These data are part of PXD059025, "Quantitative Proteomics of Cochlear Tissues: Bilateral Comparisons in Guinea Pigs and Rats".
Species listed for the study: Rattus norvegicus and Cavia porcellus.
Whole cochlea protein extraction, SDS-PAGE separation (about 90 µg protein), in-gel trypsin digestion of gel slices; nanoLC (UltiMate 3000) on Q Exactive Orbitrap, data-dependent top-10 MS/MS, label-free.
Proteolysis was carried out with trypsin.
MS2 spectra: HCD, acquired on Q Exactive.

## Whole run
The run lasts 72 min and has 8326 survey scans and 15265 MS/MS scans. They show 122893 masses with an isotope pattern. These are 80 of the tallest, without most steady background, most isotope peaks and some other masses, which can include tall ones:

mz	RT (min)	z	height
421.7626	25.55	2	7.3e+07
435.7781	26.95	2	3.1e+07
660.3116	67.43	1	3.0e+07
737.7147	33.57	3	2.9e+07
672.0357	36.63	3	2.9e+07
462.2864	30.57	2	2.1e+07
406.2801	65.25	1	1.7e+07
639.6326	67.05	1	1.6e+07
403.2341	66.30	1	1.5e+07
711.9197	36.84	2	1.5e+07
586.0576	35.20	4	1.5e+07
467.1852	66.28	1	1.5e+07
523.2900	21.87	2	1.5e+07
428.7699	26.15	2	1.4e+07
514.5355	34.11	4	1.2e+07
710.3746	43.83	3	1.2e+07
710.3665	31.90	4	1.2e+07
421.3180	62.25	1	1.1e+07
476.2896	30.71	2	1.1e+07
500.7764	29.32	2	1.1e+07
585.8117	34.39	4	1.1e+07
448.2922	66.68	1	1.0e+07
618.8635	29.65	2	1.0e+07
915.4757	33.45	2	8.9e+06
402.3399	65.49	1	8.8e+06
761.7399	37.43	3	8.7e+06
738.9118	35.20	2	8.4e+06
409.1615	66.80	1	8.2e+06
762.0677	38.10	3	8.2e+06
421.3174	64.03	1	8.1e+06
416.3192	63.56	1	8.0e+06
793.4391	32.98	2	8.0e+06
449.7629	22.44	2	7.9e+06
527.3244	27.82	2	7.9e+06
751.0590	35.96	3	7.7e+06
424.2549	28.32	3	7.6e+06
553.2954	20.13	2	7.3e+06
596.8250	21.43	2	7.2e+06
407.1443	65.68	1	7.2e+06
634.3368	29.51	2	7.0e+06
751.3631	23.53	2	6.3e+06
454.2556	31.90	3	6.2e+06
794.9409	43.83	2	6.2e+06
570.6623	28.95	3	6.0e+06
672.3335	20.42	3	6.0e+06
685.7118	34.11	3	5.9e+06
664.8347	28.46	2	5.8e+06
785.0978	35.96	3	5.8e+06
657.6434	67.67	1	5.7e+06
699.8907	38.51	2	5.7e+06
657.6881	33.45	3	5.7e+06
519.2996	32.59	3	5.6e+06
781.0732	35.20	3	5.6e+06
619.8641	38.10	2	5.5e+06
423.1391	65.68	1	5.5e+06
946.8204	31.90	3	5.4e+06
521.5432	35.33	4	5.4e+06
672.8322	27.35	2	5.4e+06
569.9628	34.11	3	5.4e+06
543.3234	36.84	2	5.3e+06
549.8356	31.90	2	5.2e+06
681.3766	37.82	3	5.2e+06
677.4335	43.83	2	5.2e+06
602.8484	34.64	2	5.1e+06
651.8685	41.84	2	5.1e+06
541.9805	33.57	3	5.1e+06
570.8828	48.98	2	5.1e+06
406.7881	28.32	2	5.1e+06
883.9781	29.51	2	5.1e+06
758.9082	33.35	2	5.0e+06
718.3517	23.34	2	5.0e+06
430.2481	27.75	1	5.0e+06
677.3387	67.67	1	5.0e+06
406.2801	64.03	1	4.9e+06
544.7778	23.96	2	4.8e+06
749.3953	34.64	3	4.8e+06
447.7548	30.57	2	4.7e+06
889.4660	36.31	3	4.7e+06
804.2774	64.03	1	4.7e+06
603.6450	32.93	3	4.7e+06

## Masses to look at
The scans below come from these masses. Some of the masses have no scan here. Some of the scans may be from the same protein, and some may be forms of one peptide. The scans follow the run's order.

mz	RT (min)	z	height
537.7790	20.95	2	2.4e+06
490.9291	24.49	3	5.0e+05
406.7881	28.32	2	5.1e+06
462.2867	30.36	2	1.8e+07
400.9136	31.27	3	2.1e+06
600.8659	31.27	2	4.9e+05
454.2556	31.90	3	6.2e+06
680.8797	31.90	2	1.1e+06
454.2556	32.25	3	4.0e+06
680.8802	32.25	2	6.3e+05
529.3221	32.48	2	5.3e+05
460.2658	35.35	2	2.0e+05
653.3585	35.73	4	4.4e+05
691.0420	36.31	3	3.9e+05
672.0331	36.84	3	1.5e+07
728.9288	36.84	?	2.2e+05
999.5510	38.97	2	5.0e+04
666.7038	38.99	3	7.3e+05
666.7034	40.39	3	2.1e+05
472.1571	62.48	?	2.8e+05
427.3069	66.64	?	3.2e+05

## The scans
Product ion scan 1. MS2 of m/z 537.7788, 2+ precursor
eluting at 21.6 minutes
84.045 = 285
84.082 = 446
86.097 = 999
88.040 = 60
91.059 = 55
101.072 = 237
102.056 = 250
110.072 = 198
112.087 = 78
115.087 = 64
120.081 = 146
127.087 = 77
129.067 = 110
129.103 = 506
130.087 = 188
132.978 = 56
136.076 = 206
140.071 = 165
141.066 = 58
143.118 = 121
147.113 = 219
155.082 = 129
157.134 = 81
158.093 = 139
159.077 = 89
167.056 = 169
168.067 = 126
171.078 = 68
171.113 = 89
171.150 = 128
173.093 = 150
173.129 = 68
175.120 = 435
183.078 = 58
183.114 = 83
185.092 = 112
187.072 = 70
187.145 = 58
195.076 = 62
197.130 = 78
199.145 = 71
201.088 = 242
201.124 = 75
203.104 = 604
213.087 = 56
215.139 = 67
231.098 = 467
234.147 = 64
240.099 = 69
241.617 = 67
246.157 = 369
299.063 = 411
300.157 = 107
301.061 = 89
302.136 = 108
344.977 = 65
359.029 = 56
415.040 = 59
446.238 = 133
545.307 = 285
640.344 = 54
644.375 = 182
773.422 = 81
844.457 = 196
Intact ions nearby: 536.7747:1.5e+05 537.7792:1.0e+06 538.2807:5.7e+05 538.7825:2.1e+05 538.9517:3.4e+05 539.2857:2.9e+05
Ion assignments:
147.113	y1
644.375	y6
773.422	y7
844.457	y8
231.098	b2
302.136	b3
129.103	y1-18
130.087	y1-17
213.087	b2-18
203.104	a2
84.045	immonium E-18
84.082	immonium K-17
86.097	immonium L/I
102.056	immonium E
Proposed sequence: TEAEIVPMGK, low, 45%
From: Filamin B (FLNB, H0VH35, Cavia porcellus), if the peptide is right

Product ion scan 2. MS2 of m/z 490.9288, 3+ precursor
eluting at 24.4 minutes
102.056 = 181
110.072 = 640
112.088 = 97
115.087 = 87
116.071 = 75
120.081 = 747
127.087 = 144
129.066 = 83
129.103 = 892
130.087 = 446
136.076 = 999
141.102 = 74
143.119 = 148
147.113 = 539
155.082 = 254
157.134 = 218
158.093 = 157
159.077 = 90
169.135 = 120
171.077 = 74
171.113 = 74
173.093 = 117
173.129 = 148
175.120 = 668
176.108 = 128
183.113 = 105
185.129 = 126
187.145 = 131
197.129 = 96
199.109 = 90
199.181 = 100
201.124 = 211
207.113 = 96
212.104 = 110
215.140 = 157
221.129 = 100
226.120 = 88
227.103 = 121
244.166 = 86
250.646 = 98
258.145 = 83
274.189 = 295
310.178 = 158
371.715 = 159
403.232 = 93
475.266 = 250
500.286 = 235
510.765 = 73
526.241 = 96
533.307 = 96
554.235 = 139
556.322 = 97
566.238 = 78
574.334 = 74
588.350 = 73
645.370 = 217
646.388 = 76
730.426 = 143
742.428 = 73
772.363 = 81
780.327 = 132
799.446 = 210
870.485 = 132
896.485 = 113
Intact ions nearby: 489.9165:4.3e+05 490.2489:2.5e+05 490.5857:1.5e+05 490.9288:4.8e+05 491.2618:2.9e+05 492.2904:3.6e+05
Ion assignments:
147.113	y1
310.178	y2
772.363	b6
129.103	y1-18
130.087	y1-17
102.056	immonium E
112.088	immonium R-17
136.076	immonium Y
Proposed sequence: KRQEDDYLLYK, fairly high, 90%
From: Retinoic acid receptor responder 1 (RARRES1, A0A286X812, Cavia porcellus)

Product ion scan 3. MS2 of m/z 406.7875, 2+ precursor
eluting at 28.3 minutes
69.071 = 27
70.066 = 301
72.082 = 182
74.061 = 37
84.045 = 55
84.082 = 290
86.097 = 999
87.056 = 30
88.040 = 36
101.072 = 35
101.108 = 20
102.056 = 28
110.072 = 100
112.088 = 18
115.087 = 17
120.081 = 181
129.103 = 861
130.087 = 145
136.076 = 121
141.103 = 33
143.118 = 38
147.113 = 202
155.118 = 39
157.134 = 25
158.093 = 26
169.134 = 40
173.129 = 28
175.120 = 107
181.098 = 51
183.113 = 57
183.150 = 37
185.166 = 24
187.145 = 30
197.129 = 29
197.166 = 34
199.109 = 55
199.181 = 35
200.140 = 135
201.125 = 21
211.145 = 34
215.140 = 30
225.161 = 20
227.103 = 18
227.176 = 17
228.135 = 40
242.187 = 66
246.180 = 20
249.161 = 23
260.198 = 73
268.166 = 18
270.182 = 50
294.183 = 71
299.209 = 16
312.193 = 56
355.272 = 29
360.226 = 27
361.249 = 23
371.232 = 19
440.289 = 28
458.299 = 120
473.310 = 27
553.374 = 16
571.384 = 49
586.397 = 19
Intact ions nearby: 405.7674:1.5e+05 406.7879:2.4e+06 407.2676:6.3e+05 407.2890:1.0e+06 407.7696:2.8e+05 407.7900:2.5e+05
Ion assignments:
147.113	y1
260.198	y2
361.249	y3
458.299	y4
571.384	y5
242.187	b2
355.272	b3
553.374	b5
129.103	y1-18
130.087	y1-17
440.289	y4-18
225.161	b2-17
294.183	LPT-18 internal
312.193	LPT internal
70.066	immonium P
74.061	immonium T
84.082	immonium K-17
86.097	immonium L/I
101.108	immonium K
Proposed sequence: LKLPTLK, fairly high, 95%
From: Periaxin (Prx, Q63425, Rattus norvegicus)

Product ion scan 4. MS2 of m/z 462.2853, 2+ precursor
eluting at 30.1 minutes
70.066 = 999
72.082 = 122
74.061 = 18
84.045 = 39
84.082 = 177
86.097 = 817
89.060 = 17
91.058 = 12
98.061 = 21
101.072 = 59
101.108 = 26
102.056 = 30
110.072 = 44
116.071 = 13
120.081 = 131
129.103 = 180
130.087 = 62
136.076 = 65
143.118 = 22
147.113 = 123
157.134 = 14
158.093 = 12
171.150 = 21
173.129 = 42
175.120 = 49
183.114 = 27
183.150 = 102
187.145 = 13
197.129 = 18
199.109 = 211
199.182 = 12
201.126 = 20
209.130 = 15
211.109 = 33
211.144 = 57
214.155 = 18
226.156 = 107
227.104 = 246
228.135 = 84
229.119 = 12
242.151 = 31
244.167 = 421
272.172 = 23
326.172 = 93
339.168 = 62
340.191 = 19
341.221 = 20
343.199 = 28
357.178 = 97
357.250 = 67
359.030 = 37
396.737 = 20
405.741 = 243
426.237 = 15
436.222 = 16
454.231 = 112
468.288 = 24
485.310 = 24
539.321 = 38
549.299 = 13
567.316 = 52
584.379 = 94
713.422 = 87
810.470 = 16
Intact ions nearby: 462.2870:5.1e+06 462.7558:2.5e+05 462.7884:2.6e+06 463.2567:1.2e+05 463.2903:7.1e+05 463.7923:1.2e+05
Ion assignments:
147.113	y1
244.167	y2
357.250	y3
485.310	y4
584.379	y5
713.422	y6
810.470	y7
405.741	y7(2+)
211.144	b2
340.191	b3
567.316	b5
129.103	y1-18
130.087	y1-17
226.156	y2-18
468.288	y4-17
396.737	y7-18(2+)
549.299	b5-18
183.150	a2
539.321	a5
199.109	PE-28 internal
201.126	EV-28 internal
211.109	EV-18 internal
214.155	QL-28 internal
227.104	PE internal
228.135	VQ internal
229.119	EV internal
242.151	QL internal
326.172	PEV internal
339.168	EVQ-18 internal
341.221	VQL internal
357.178	EVQ internal
454.231	PEVQ internal
70.066	immonium P
72.082	immonium V
84.045	immonium E-18
84.082	immonium K-17
86.097	immonium L/I
101.072	immonium Q
101.108	immonium K
102.056	immonium E
Proposed sequence: IPEVQLPK, low, 50%; alternatively LPEVQLPK, low, 50%
Leucine and isoleucine cannot be told apart here.
From: Periaxin (Prx, Q63425, Rattus norvegicus)

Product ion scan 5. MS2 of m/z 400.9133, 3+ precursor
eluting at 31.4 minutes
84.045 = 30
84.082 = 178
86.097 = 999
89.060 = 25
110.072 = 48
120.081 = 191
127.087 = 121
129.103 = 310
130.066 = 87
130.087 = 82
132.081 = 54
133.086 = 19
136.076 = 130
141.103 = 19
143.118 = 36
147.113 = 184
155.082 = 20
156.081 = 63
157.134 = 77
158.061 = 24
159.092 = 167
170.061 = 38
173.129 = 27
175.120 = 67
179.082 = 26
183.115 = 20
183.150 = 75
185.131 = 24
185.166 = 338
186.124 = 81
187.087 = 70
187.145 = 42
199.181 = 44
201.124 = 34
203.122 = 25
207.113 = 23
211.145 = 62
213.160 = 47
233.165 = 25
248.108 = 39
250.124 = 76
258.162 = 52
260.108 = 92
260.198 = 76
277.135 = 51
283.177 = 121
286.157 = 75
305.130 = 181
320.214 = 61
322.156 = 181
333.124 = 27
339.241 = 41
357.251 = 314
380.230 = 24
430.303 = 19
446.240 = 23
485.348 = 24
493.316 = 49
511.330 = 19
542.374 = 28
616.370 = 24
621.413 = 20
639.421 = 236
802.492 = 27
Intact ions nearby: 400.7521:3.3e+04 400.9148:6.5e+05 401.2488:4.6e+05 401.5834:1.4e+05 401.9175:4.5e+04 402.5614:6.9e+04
Ion assignments:
147.113	y1
260.198	y2
357.251	y3
485.348	y4
542.374	y5
639.421	y6
320.214	y6(2+)
802.492	y7
213.160	b2
129.103	y1-18
130.087	y1-17
339.241	y3-18
185.166	a2
127.087	PG-28 internal
155.082	PG internal
183.150	PL-28 internal
186.124	GK internal
211.145	PL internal
258.162	VW-28 internal
283.177	PGK internal
286.157	VW internal
380.230	PGKP internal
446.240	YPGK internal
493.316	PGKPL internal
84.082	immonium K-17
86.097	immonium L/I
136.076	immonium Y
159.092	immonium W
Proposed sequence: LVWYPGKPLK, high, 99%
From: Retinoic acid receptor responder 1 (RARRES1, A0A286X812, Cavia porcellus)

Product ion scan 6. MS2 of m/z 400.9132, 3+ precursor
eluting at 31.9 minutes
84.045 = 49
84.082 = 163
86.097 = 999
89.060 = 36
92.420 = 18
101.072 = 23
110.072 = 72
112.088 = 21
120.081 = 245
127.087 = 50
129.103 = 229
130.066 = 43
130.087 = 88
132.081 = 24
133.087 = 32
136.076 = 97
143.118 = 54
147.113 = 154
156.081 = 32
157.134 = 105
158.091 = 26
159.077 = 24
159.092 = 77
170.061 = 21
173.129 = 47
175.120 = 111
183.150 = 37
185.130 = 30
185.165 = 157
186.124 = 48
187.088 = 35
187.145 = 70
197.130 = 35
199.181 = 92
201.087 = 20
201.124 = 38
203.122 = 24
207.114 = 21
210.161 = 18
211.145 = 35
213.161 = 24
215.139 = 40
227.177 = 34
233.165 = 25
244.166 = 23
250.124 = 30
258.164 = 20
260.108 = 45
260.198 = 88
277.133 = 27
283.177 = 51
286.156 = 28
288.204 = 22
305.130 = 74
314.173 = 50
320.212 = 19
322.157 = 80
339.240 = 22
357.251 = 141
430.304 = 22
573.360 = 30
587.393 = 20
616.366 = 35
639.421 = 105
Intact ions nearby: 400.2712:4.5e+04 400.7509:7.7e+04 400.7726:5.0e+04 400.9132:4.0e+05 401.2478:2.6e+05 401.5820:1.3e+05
The same precursor as scan 5. Shared peaks include that scan's b2, y1, y2, y3, y6 and y6(2+).
Ion assignments:
147.113	y1
260.198	y2
357.251	y3
639.421	y6
320.212	y6(2+)
213.161	b2
129.103	y1-18
130.087	y1-17
339.240	y3-18
185.165	a2
183.150	PL-28 internal
186.124	GK internal
211.145	PL internal
283.177	PGK internal
286.156	VW internal
84.082	immonium K-17
86.097	immonium L/I
136.076	immonium Y
159.092	immonium W
Proposed sequence: LVWYPGKPLK, high, 99%
From: Retinoic acid receptor responder 1 (RARRES1, A0A286X812, Cavia porcellus)

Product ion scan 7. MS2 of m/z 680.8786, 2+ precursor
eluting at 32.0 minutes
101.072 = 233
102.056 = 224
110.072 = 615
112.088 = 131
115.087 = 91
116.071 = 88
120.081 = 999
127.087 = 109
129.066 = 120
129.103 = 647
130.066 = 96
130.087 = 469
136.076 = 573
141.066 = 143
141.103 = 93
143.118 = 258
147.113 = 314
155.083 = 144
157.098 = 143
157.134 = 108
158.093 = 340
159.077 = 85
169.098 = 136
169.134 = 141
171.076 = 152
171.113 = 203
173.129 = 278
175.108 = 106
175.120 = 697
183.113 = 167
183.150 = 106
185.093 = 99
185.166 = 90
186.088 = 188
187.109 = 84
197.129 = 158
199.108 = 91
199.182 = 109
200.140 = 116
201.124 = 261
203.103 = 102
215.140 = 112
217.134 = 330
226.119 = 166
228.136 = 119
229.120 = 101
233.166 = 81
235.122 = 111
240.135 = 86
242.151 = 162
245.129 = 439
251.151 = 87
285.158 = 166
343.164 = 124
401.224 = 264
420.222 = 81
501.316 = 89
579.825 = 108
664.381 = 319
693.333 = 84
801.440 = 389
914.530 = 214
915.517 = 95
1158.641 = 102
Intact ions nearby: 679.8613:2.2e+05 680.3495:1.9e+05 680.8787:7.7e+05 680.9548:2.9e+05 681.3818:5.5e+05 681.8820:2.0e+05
Ion assignments:
175.120	y1
501.316	y4
664.381	y5
801.440	y6
401.224	y6(2+)
914.530	y7
1158.641	y9
579.825	y9(2+)
203.103	b2
158.093	y1-17
185.093	b2-18
175.108	a2
110.072	immonium H
112.088	immonium R-17
120.081	immonium F
136.076	immonium Y
Proposed sequence: TTPFLHYNLVR, high, 99%
From: Retinoic acid receptor responder 1 (RARRES1, A0A286X812, Cavia porcellus)

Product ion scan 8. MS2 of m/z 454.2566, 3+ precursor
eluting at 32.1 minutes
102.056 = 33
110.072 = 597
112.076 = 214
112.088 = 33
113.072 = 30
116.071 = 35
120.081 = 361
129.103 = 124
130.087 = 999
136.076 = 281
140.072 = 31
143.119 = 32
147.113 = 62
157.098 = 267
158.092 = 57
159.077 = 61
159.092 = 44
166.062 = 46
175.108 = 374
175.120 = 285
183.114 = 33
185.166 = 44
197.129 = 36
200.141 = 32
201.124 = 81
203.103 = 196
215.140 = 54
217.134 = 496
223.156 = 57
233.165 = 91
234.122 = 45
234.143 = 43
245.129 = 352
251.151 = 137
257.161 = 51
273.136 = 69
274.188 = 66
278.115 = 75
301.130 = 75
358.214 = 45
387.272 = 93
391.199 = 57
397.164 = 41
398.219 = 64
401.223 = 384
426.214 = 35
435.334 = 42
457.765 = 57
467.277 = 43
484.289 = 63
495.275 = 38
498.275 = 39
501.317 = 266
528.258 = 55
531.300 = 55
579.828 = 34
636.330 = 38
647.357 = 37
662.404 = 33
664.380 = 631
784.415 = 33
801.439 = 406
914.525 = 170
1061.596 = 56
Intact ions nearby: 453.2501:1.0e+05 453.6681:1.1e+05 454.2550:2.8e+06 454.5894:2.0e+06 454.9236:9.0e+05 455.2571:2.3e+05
Same neutral mass as scan 7, in a different charge state and at about the same time. The peaks in common include scan 7's b2, y1, y4, y5, y6, y6(2+), y7 and y9(2+).
Ion assignments:
175.120	y1
274.188	y2
387.272	y3
501.317	y4
664.380	y5
801.439	y6
401.223	y6(2+)
914.525	y7
457.765	y7(2+)
1061.596	y8
531.300	y8(2+)
579.828	y9(2+)
203.103	b2
158.092	y1-17
257.161	y2-17
484.289	y4-17
647.357	y5-17
784.415	y6-17
175.108	a2
217.134	PF-28 internal
223.156	LH-28 internal
245.129	PF internal
251.151	LH internal
273.136	HY-28 internal
278.115	YN internal
301.130	HY internal
358.214	PFL internal
391.199	YNL internal
398.219	FLH internal
495.275	PFLH internal
528.258	LHYN internal
110.072	immonium H
112.088	immonium R-17
120.081	immonium F
136.076	immonium Y
Proposed sequence: TTPFLHYNLVR, high, 99%
From: Retinoic acid receptor responder 1 (RARRES1, A0A286X812, Cavia porcellus)

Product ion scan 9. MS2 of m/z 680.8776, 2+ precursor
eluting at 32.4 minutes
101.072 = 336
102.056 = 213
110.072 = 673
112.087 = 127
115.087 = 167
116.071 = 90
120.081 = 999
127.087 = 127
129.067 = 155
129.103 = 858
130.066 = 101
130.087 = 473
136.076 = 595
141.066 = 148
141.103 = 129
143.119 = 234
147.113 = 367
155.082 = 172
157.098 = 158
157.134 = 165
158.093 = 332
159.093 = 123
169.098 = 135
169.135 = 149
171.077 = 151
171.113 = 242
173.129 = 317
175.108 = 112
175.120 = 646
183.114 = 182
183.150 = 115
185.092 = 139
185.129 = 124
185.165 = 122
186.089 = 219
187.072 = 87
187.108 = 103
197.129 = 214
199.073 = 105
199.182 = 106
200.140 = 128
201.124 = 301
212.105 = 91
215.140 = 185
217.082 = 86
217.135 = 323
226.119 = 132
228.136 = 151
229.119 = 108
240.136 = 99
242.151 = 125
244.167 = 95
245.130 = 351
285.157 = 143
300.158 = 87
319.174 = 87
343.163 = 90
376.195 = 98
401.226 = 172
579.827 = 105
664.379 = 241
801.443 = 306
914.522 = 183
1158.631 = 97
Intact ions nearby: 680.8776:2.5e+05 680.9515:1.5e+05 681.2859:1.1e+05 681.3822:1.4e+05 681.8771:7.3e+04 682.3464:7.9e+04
The same precursor as scan 7 and at about the same time. Recurring here: scan 7's y1, y5, y6, y6(2+), y7, y9 and y9(2+).
Ion assignments:
175.120	y1
664.379	y5
801.443	y6
401.226	y6(2+)
914.522	y7
1158.631	y9
579.827	y9(2+)
300.158	b3
158.093	y1-17
185.092	b2-18
175.108	a2
110.072	immonium H
112.087	immonium R-17
120.081	immonium F
136.076	immonium Y
Proposed sequence: TTPFLHYNLVR, high, 99%
From: Retinoic acid receptor responder 1 (RARRES1, A0A286X812, Cavia porcellus)

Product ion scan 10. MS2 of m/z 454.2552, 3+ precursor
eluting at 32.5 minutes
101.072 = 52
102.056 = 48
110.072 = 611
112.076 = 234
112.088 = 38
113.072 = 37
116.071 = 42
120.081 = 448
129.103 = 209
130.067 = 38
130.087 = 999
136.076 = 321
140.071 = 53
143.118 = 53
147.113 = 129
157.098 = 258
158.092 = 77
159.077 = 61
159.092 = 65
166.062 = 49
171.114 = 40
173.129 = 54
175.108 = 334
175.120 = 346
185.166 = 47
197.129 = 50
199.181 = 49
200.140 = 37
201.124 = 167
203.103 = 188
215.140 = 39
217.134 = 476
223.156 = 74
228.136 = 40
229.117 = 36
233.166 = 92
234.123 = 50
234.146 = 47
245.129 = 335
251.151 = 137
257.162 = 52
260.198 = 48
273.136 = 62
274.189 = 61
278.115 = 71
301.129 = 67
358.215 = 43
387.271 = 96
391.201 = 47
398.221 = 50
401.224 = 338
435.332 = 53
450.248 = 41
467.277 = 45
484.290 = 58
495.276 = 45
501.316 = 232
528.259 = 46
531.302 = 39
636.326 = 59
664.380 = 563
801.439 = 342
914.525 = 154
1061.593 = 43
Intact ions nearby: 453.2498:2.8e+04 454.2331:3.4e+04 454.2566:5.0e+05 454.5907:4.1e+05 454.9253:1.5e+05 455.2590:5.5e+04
The same neutral mass as scan 7, in a different charge state. The peaks in common include scan 7's b2, y1, y4, y5, y6, y6(2+) and y7.
Ion assignments:
175.120	y1
274.189	y2
387.271	y3
501.316	y4
664.380	y5
801.439	y6
401.224	y6(2+)
914.525	y7
1061.593	y8
531.302	y8(2+)
203.103	b2
158.092	y1-17
257.162	y2-17
484.290	y4-17
175.108	a2
200.140	NL-28 internal
217.134	PF-28 internal
223.156	LH-28 internal
228.136	NL internal
245.129	PF internal
251.151	LH internal
273.136	HY-28 internal
278.115	YN internal
301.129	HY internal
358.215	PFL internal
391.201	YNL internal
398.221	FLH internal
495.276	PFLH internal
528.259	LHYN internal
110.072	immonium H
112.088	immonium R-17
120.081	immonium F
136.076	immonium Y
Proposed sequence: TTPFLHYNLVR, high, 99%
From: Retinoic acid receptor responder 1 (RARRES1, A0A286X812, Cavia porcellus)

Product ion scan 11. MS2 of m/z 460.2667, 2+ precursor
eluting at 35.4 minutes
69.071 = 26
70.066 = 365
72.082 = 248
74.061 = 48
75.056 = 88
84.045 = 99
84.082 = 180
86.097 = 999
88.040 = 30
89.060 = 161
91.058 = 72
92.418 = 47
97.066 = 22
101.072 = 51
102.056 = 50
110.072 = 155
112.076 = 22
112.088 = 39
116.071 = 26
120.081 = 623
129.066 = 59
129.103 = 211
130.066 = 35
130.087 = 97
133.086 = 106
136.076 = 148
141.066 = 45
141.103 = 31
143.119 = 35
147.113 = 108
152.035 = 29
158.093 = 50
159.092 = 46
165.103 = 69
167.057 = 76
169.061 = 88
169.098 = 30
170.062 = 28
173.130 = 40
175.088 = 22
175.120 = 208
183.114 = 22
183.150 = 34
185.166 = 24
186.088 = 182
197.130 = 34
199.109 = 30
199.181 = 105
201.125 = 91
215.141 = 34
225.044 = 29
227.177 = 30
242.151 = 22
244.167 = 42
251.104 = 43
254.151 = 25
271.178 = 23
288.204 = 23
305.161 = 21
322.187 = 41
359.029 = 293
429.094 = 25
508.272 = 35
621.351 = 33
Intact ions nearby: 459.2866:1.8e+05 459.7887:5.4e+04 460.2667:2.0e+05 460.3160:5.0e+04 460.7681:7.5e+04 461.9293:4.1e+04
Ion assignments:
175.120	y1
322.187	y2
508.272	y3
621.351	y4
186.088	b2
305.161	y2-17
169.061	b2-17
158.093	a2
271.178	a3
84.045	immonium Q-17
86.097	immonium L/I
101.072	immonium Q
112.088	immonium R-17
120.081	immonium F
159.092	immonium W
Proposed sequence: GQILWFR, medium, 75%
From: Plasma membrane calcium-transporting ATPase 1 (Atp2b1, P11505, Rattus norvegicus) (or a close relative), if the peptide is right

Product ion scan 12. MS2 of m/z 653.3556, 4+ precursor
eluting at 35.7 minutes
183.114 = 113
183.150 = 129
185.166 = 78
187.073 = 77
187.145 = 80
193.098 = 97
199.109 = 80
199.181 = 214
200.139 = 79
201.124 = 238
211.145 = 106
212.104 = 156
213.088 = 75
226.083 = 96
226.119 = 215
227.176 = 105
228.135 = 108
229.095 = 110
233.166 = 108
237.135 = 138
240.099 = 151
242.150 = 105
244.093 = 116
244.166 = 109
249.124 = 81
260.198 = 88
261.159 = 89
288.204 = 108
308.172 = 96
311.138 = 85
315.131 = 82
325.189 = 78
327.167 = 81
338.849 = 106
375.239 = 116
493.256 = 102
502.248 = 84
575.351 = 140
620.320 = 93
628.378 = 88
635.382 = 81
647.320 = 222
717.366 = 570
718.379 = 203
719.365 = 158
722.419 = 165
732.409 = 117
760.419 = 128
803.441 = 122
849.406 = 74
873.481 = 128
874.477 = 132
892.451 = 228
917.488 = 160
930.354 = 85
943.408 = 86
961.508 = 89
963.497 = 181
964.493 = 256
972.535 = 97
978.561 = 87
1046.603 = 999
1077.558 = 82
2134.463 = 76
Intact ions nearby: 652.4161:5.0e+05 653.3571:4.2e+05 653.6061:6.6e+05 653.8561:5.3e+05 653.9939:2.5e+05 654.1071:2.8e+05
Ion assignments:
375.239	y3
575.351	y5
722.419	y6
1046.603	y9
237.135	b2
308.172	b3
493.256	b5
647.320	b7
760.419	b8
502.248	b10(2+)
917.488	y16-17(2+)
212.104	GPG internal
315.131	NEA internal
325.189	PNL internal
Proposed sequence: VHAQGPGLNEAFTNKPNLFTVVTR, fairly high, 90%
From: Filamin B (FLNB, H0VH35, Cavia porcellus)

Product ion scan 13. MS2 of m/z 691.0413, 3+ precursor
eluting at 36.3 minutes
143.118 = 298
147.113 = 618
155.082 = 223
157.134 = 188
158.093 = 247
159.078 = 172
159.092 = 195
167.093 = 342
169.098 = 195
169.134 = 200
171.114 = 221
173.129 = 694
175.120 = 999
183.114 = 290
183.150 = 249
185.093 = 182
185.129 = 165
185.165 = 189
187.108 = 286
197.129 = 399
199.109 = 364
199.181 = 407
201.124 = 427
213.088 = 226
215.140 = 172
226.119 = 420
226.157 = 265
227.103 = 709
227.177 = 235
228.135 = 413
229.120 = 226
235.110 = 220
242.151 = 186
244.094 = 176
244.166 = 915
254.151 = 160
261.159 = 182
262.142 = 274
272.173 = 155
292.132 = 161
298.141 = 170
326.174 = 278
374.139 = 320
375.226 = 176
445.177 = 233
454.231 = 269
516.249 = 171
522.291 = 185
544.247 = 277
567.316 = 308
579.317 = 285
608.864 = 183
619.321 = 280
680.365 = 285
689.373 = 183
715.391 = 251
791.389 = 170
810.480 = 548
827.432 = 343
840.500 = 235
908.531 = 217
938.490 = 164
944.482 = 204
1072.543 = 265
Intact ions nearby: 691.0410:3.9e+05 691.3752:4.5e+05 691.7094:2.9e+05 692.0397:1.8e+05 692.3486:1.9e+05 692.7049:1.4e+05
Ion assignments:
147.113	y1
244.166	y2
810.480	y7
608.864	y10(2+)
197.129	b2
326.174	b3
544.247	b5
226.157	y2-18
579.317	b6-64
169.134	a2
516.249	a5
Proposed sequence: VPEM(ox)AVPDVH(cam)LPDIQLPK, very low, 30%
From: Periaxin (Prx, Q63425, Rattus norvegicus), if the peptide is right

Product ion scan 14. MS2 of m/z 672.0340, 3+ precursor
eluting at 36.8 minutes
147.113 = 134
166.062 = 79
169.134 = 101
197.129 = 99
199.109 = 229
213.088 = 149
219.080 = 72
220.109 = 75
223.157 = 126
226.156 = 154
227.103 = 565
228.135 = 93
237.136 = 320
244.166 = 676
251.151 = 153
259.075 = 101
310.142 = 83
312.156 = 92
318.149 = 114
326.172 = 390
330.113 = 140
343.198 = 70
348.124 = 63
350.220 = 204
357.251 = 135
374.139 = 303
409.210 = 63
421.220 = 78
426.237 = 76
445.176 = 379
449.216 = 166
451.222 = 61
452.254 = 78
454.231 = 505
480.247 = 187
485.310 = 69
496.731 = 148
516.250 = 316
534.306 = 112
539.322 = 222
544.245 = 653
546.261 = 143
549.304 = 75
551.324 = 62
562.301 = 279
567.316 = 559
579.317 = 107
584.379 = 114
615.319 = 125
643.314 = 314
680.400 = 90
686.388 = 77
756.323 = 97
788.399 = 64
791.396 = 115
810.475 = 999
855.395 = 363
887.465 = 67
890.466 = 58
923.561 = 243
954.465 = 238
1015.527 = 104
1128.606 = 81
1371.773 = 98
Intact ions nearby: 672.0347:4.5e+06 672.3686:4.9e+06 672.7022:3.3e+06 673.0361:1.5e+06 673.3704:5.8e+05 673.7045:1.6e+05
Ion assignments:
147.113	y1
244.166	y2
357.251	y3
485.310	y4
810.475	y7
923.561	y8
1371.773	y12
686.388	y12(2+)
197.129	b2
326.172	b3
544.245	b5
643.314	b6
855.395	b8
954.465	b9
546.261	b10(2+)
226.156	y2-18
409.210	b4-64
480.247	b5-64
579.317	b6-64
791.396	b8-64
890.466	b9-64
169.134	a2
516.250	a5
615.319	a6
312.156	VPD internal
318.149	M(ox)AV internal
330.113	EM(ox)A-18 internal
348.124	EM(ox)A internal
350.220	VHL internal
374.139	PEM(ox) internal
445.176	PEM(ox)A internal
449.216	PDVH internal
454.231	PDIQ internal
562.301	PDVHL internal
567.316	PDIQL internal
Proposed sequence: VPEM(ox)AVPDVHLPDIQLPK, high, 98%
From: Periaxin (Prx, Q63425, Rattus norvegicus)

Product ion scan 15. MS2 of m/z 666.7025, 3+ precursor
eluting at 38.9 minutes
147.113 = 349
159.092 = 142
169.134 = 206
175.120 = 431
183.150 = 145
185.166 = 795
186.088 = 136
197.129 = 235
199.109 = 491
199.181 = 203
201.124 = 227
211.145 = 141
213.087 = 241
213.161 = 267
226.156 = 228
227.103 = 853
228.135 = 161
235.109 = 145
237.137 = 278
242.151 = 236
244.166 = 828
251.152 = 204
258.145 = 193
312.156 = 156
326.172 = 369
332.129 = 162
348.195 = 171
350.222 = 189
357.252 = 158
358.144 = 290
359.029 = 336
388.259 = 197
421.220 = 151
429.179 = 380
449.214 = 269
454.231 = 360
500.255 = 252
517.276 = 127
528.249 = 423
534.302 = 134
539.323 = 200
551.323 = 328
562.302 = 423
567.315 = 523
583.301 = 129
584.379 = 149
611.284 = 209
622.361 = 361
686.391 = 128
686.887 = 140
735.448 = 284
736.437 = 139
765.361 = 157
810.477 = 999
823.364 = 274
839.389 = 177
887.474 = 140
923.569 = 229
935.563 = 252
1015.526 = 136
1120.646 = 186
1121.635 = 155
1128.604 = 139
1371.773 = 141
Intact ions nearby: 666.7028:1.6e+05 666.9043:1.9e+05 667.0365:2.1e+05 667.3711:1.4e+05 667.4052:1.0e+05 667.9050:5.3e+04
Against scan 14, this peptide measures about 15.99 Da lighter. Recurring here: that scan's b3, y1, y2, y3, y7, y8, y12 and y12(2+). Shifted by that mass: that scan's b5 to 528.249.
Ion assignments:
147.113	y1
244.166	y2
357.252	y3
810.477	y7
923.569	y8
1371.773	y12
686.391	y12(2+)
197.129	b2
326.172	b3
528.249	b5
226.156	y2-18
169.134	a2
500.255	a5
312.156	VPD internal
332.129	EMA internal
350.222	VHL internal
358.144	PEM internal
429.179	PEMA internal
449.214	PDVH internal
454.231	PDIQ internal
562.302	PDVHL internal
567.315	PDIQL internal
686.887	y12(2+) iso1
Proposed sequence: VPEMAVPDVHLPDIQLPK, high, 99%
From: Periaxin (Prx, Q63425, Rattus norvegicus)
Probably mixed in: LVGQSIIAYLQK [z=2] - b2 213.161, y3 388.259, y4 551.323, y5 622.361, y6 735.448, y8 935.563, y10 1120.646

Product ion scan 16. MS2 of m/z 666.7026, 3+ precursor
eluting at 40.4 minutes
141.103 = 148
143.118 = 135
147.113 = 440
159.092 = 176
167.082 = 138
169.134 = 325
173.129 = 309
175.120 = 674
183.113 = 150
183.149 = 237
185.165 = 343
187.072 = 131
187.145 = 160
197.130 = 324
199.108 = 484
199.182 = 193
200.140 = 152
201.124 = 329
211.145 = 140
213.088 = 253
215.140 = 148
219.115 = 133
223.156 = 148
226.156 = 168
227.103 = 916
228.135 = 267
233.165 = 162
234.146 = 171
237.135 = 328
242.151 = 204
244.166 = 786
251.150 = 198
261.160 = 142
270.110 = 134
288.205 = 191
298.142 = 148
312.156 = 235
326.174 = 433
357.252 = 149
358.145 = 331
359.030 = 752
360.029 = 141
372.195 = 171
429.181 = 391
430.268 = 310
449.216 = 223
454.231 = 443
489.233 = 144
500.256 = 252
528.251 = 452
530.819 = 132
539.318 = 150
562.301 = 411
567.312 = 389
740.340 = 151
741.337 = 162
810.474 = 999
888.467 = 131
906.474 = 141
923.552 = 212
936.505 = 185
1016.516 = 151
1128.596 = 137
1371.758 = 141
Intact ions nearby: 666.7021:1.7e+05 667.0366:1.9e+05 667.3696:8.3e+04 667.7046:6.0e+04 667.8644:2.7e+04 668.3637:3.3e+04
Same precursor as scan 15. Recurring here: that scan's b3, b5, y1, y2, y3, y7, y8 and y12.
Ion assignments:
147.113	y1
244.166	y2
357.252	y3
810.474	y7
923.552	y8
530.819	y9(2+)
1371.758	y12
197.130	b2
326.174	b3
528.251	b5
226.156	y2-18
169.134	a2
500.256	a5
312.156	VPD internal
358.145	PEM internal
429.181	PEMA internal
449.216	PDVH internal
454.231	PDIQ internal
562.301	PDVHL internal
Proposed sequence: VPEMAVPDVHLPDIQLPK, high, 99%
From: Periaxin (Prx, Q63425, Rattus norvegicus)

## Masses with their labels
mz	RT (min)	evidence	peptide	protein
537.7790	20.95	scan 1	TEAEIVPMGK (only a guess)	FLNB, if the peptide is right
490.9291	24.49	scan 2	KRQEDDYLLYK	RARRES1
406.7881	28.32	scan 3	LKLPTLK	Prx
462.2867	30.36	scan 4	IPEVQLPK (I or L uncertain)	Prx
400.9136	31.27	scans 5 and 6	LVWYPGKPLK	RARRES1
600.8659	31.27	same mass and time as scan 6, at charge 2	LVWYPGKPLK	RARRES1
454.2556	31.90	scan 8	TTPFLHYNLVR	RARRES1
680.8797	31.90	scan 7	TTPFLHYNLVR	RARRES1
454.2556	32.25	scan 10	TTPFLHYNLVR	RARRES1
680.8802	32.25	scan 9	TTPFLHYNLVR	RARRES1
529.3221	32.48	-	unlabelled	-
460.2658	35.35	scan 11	GQILWFR (uncertain)	Atp2b1 (or a close relative), if the peptide is right
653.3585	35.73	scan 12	VHAQGPGLNEAFTNKPNLFTVVTR	FLNB
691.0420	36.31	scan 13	VPEM(ox)AVPDVH(cam)LPDIQLPK (only a guess)	Prx, if the peptide is right
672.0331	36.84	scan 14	VPEM(ox)AVPDVHLPDIQLPK	Prx
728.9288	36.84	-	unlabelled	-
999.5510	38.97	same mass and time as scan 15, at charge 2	VPEMAVPDVHLPDIQLPK	Prx
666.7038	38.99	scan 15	VPEMAVPDVHLPDIQLPK	Prx
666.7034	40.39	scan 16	VPEMAVPDVHLPDIQLPK	Prx
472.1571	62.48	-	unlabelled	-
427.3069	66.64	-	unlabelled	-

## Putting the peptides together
- Scans 2, 5, 6, 7, 8, 9 and 10: 3 peptides of Retinoic acid receptor responder 1 (RARRES1, A0A286X812, Cavia porcellus). These scans cover residues 57-67, 111-121 and 157-166 of its 196 residues.
- Scans 3, 4, 14, 15 and 16: 3 peptides of Periaxin (Prx, Q63425, Rattus norvegicus). These scans cover residues 416-422, 466-473 and 544-561 of its 1383 residues. Scan 13 may belong here too.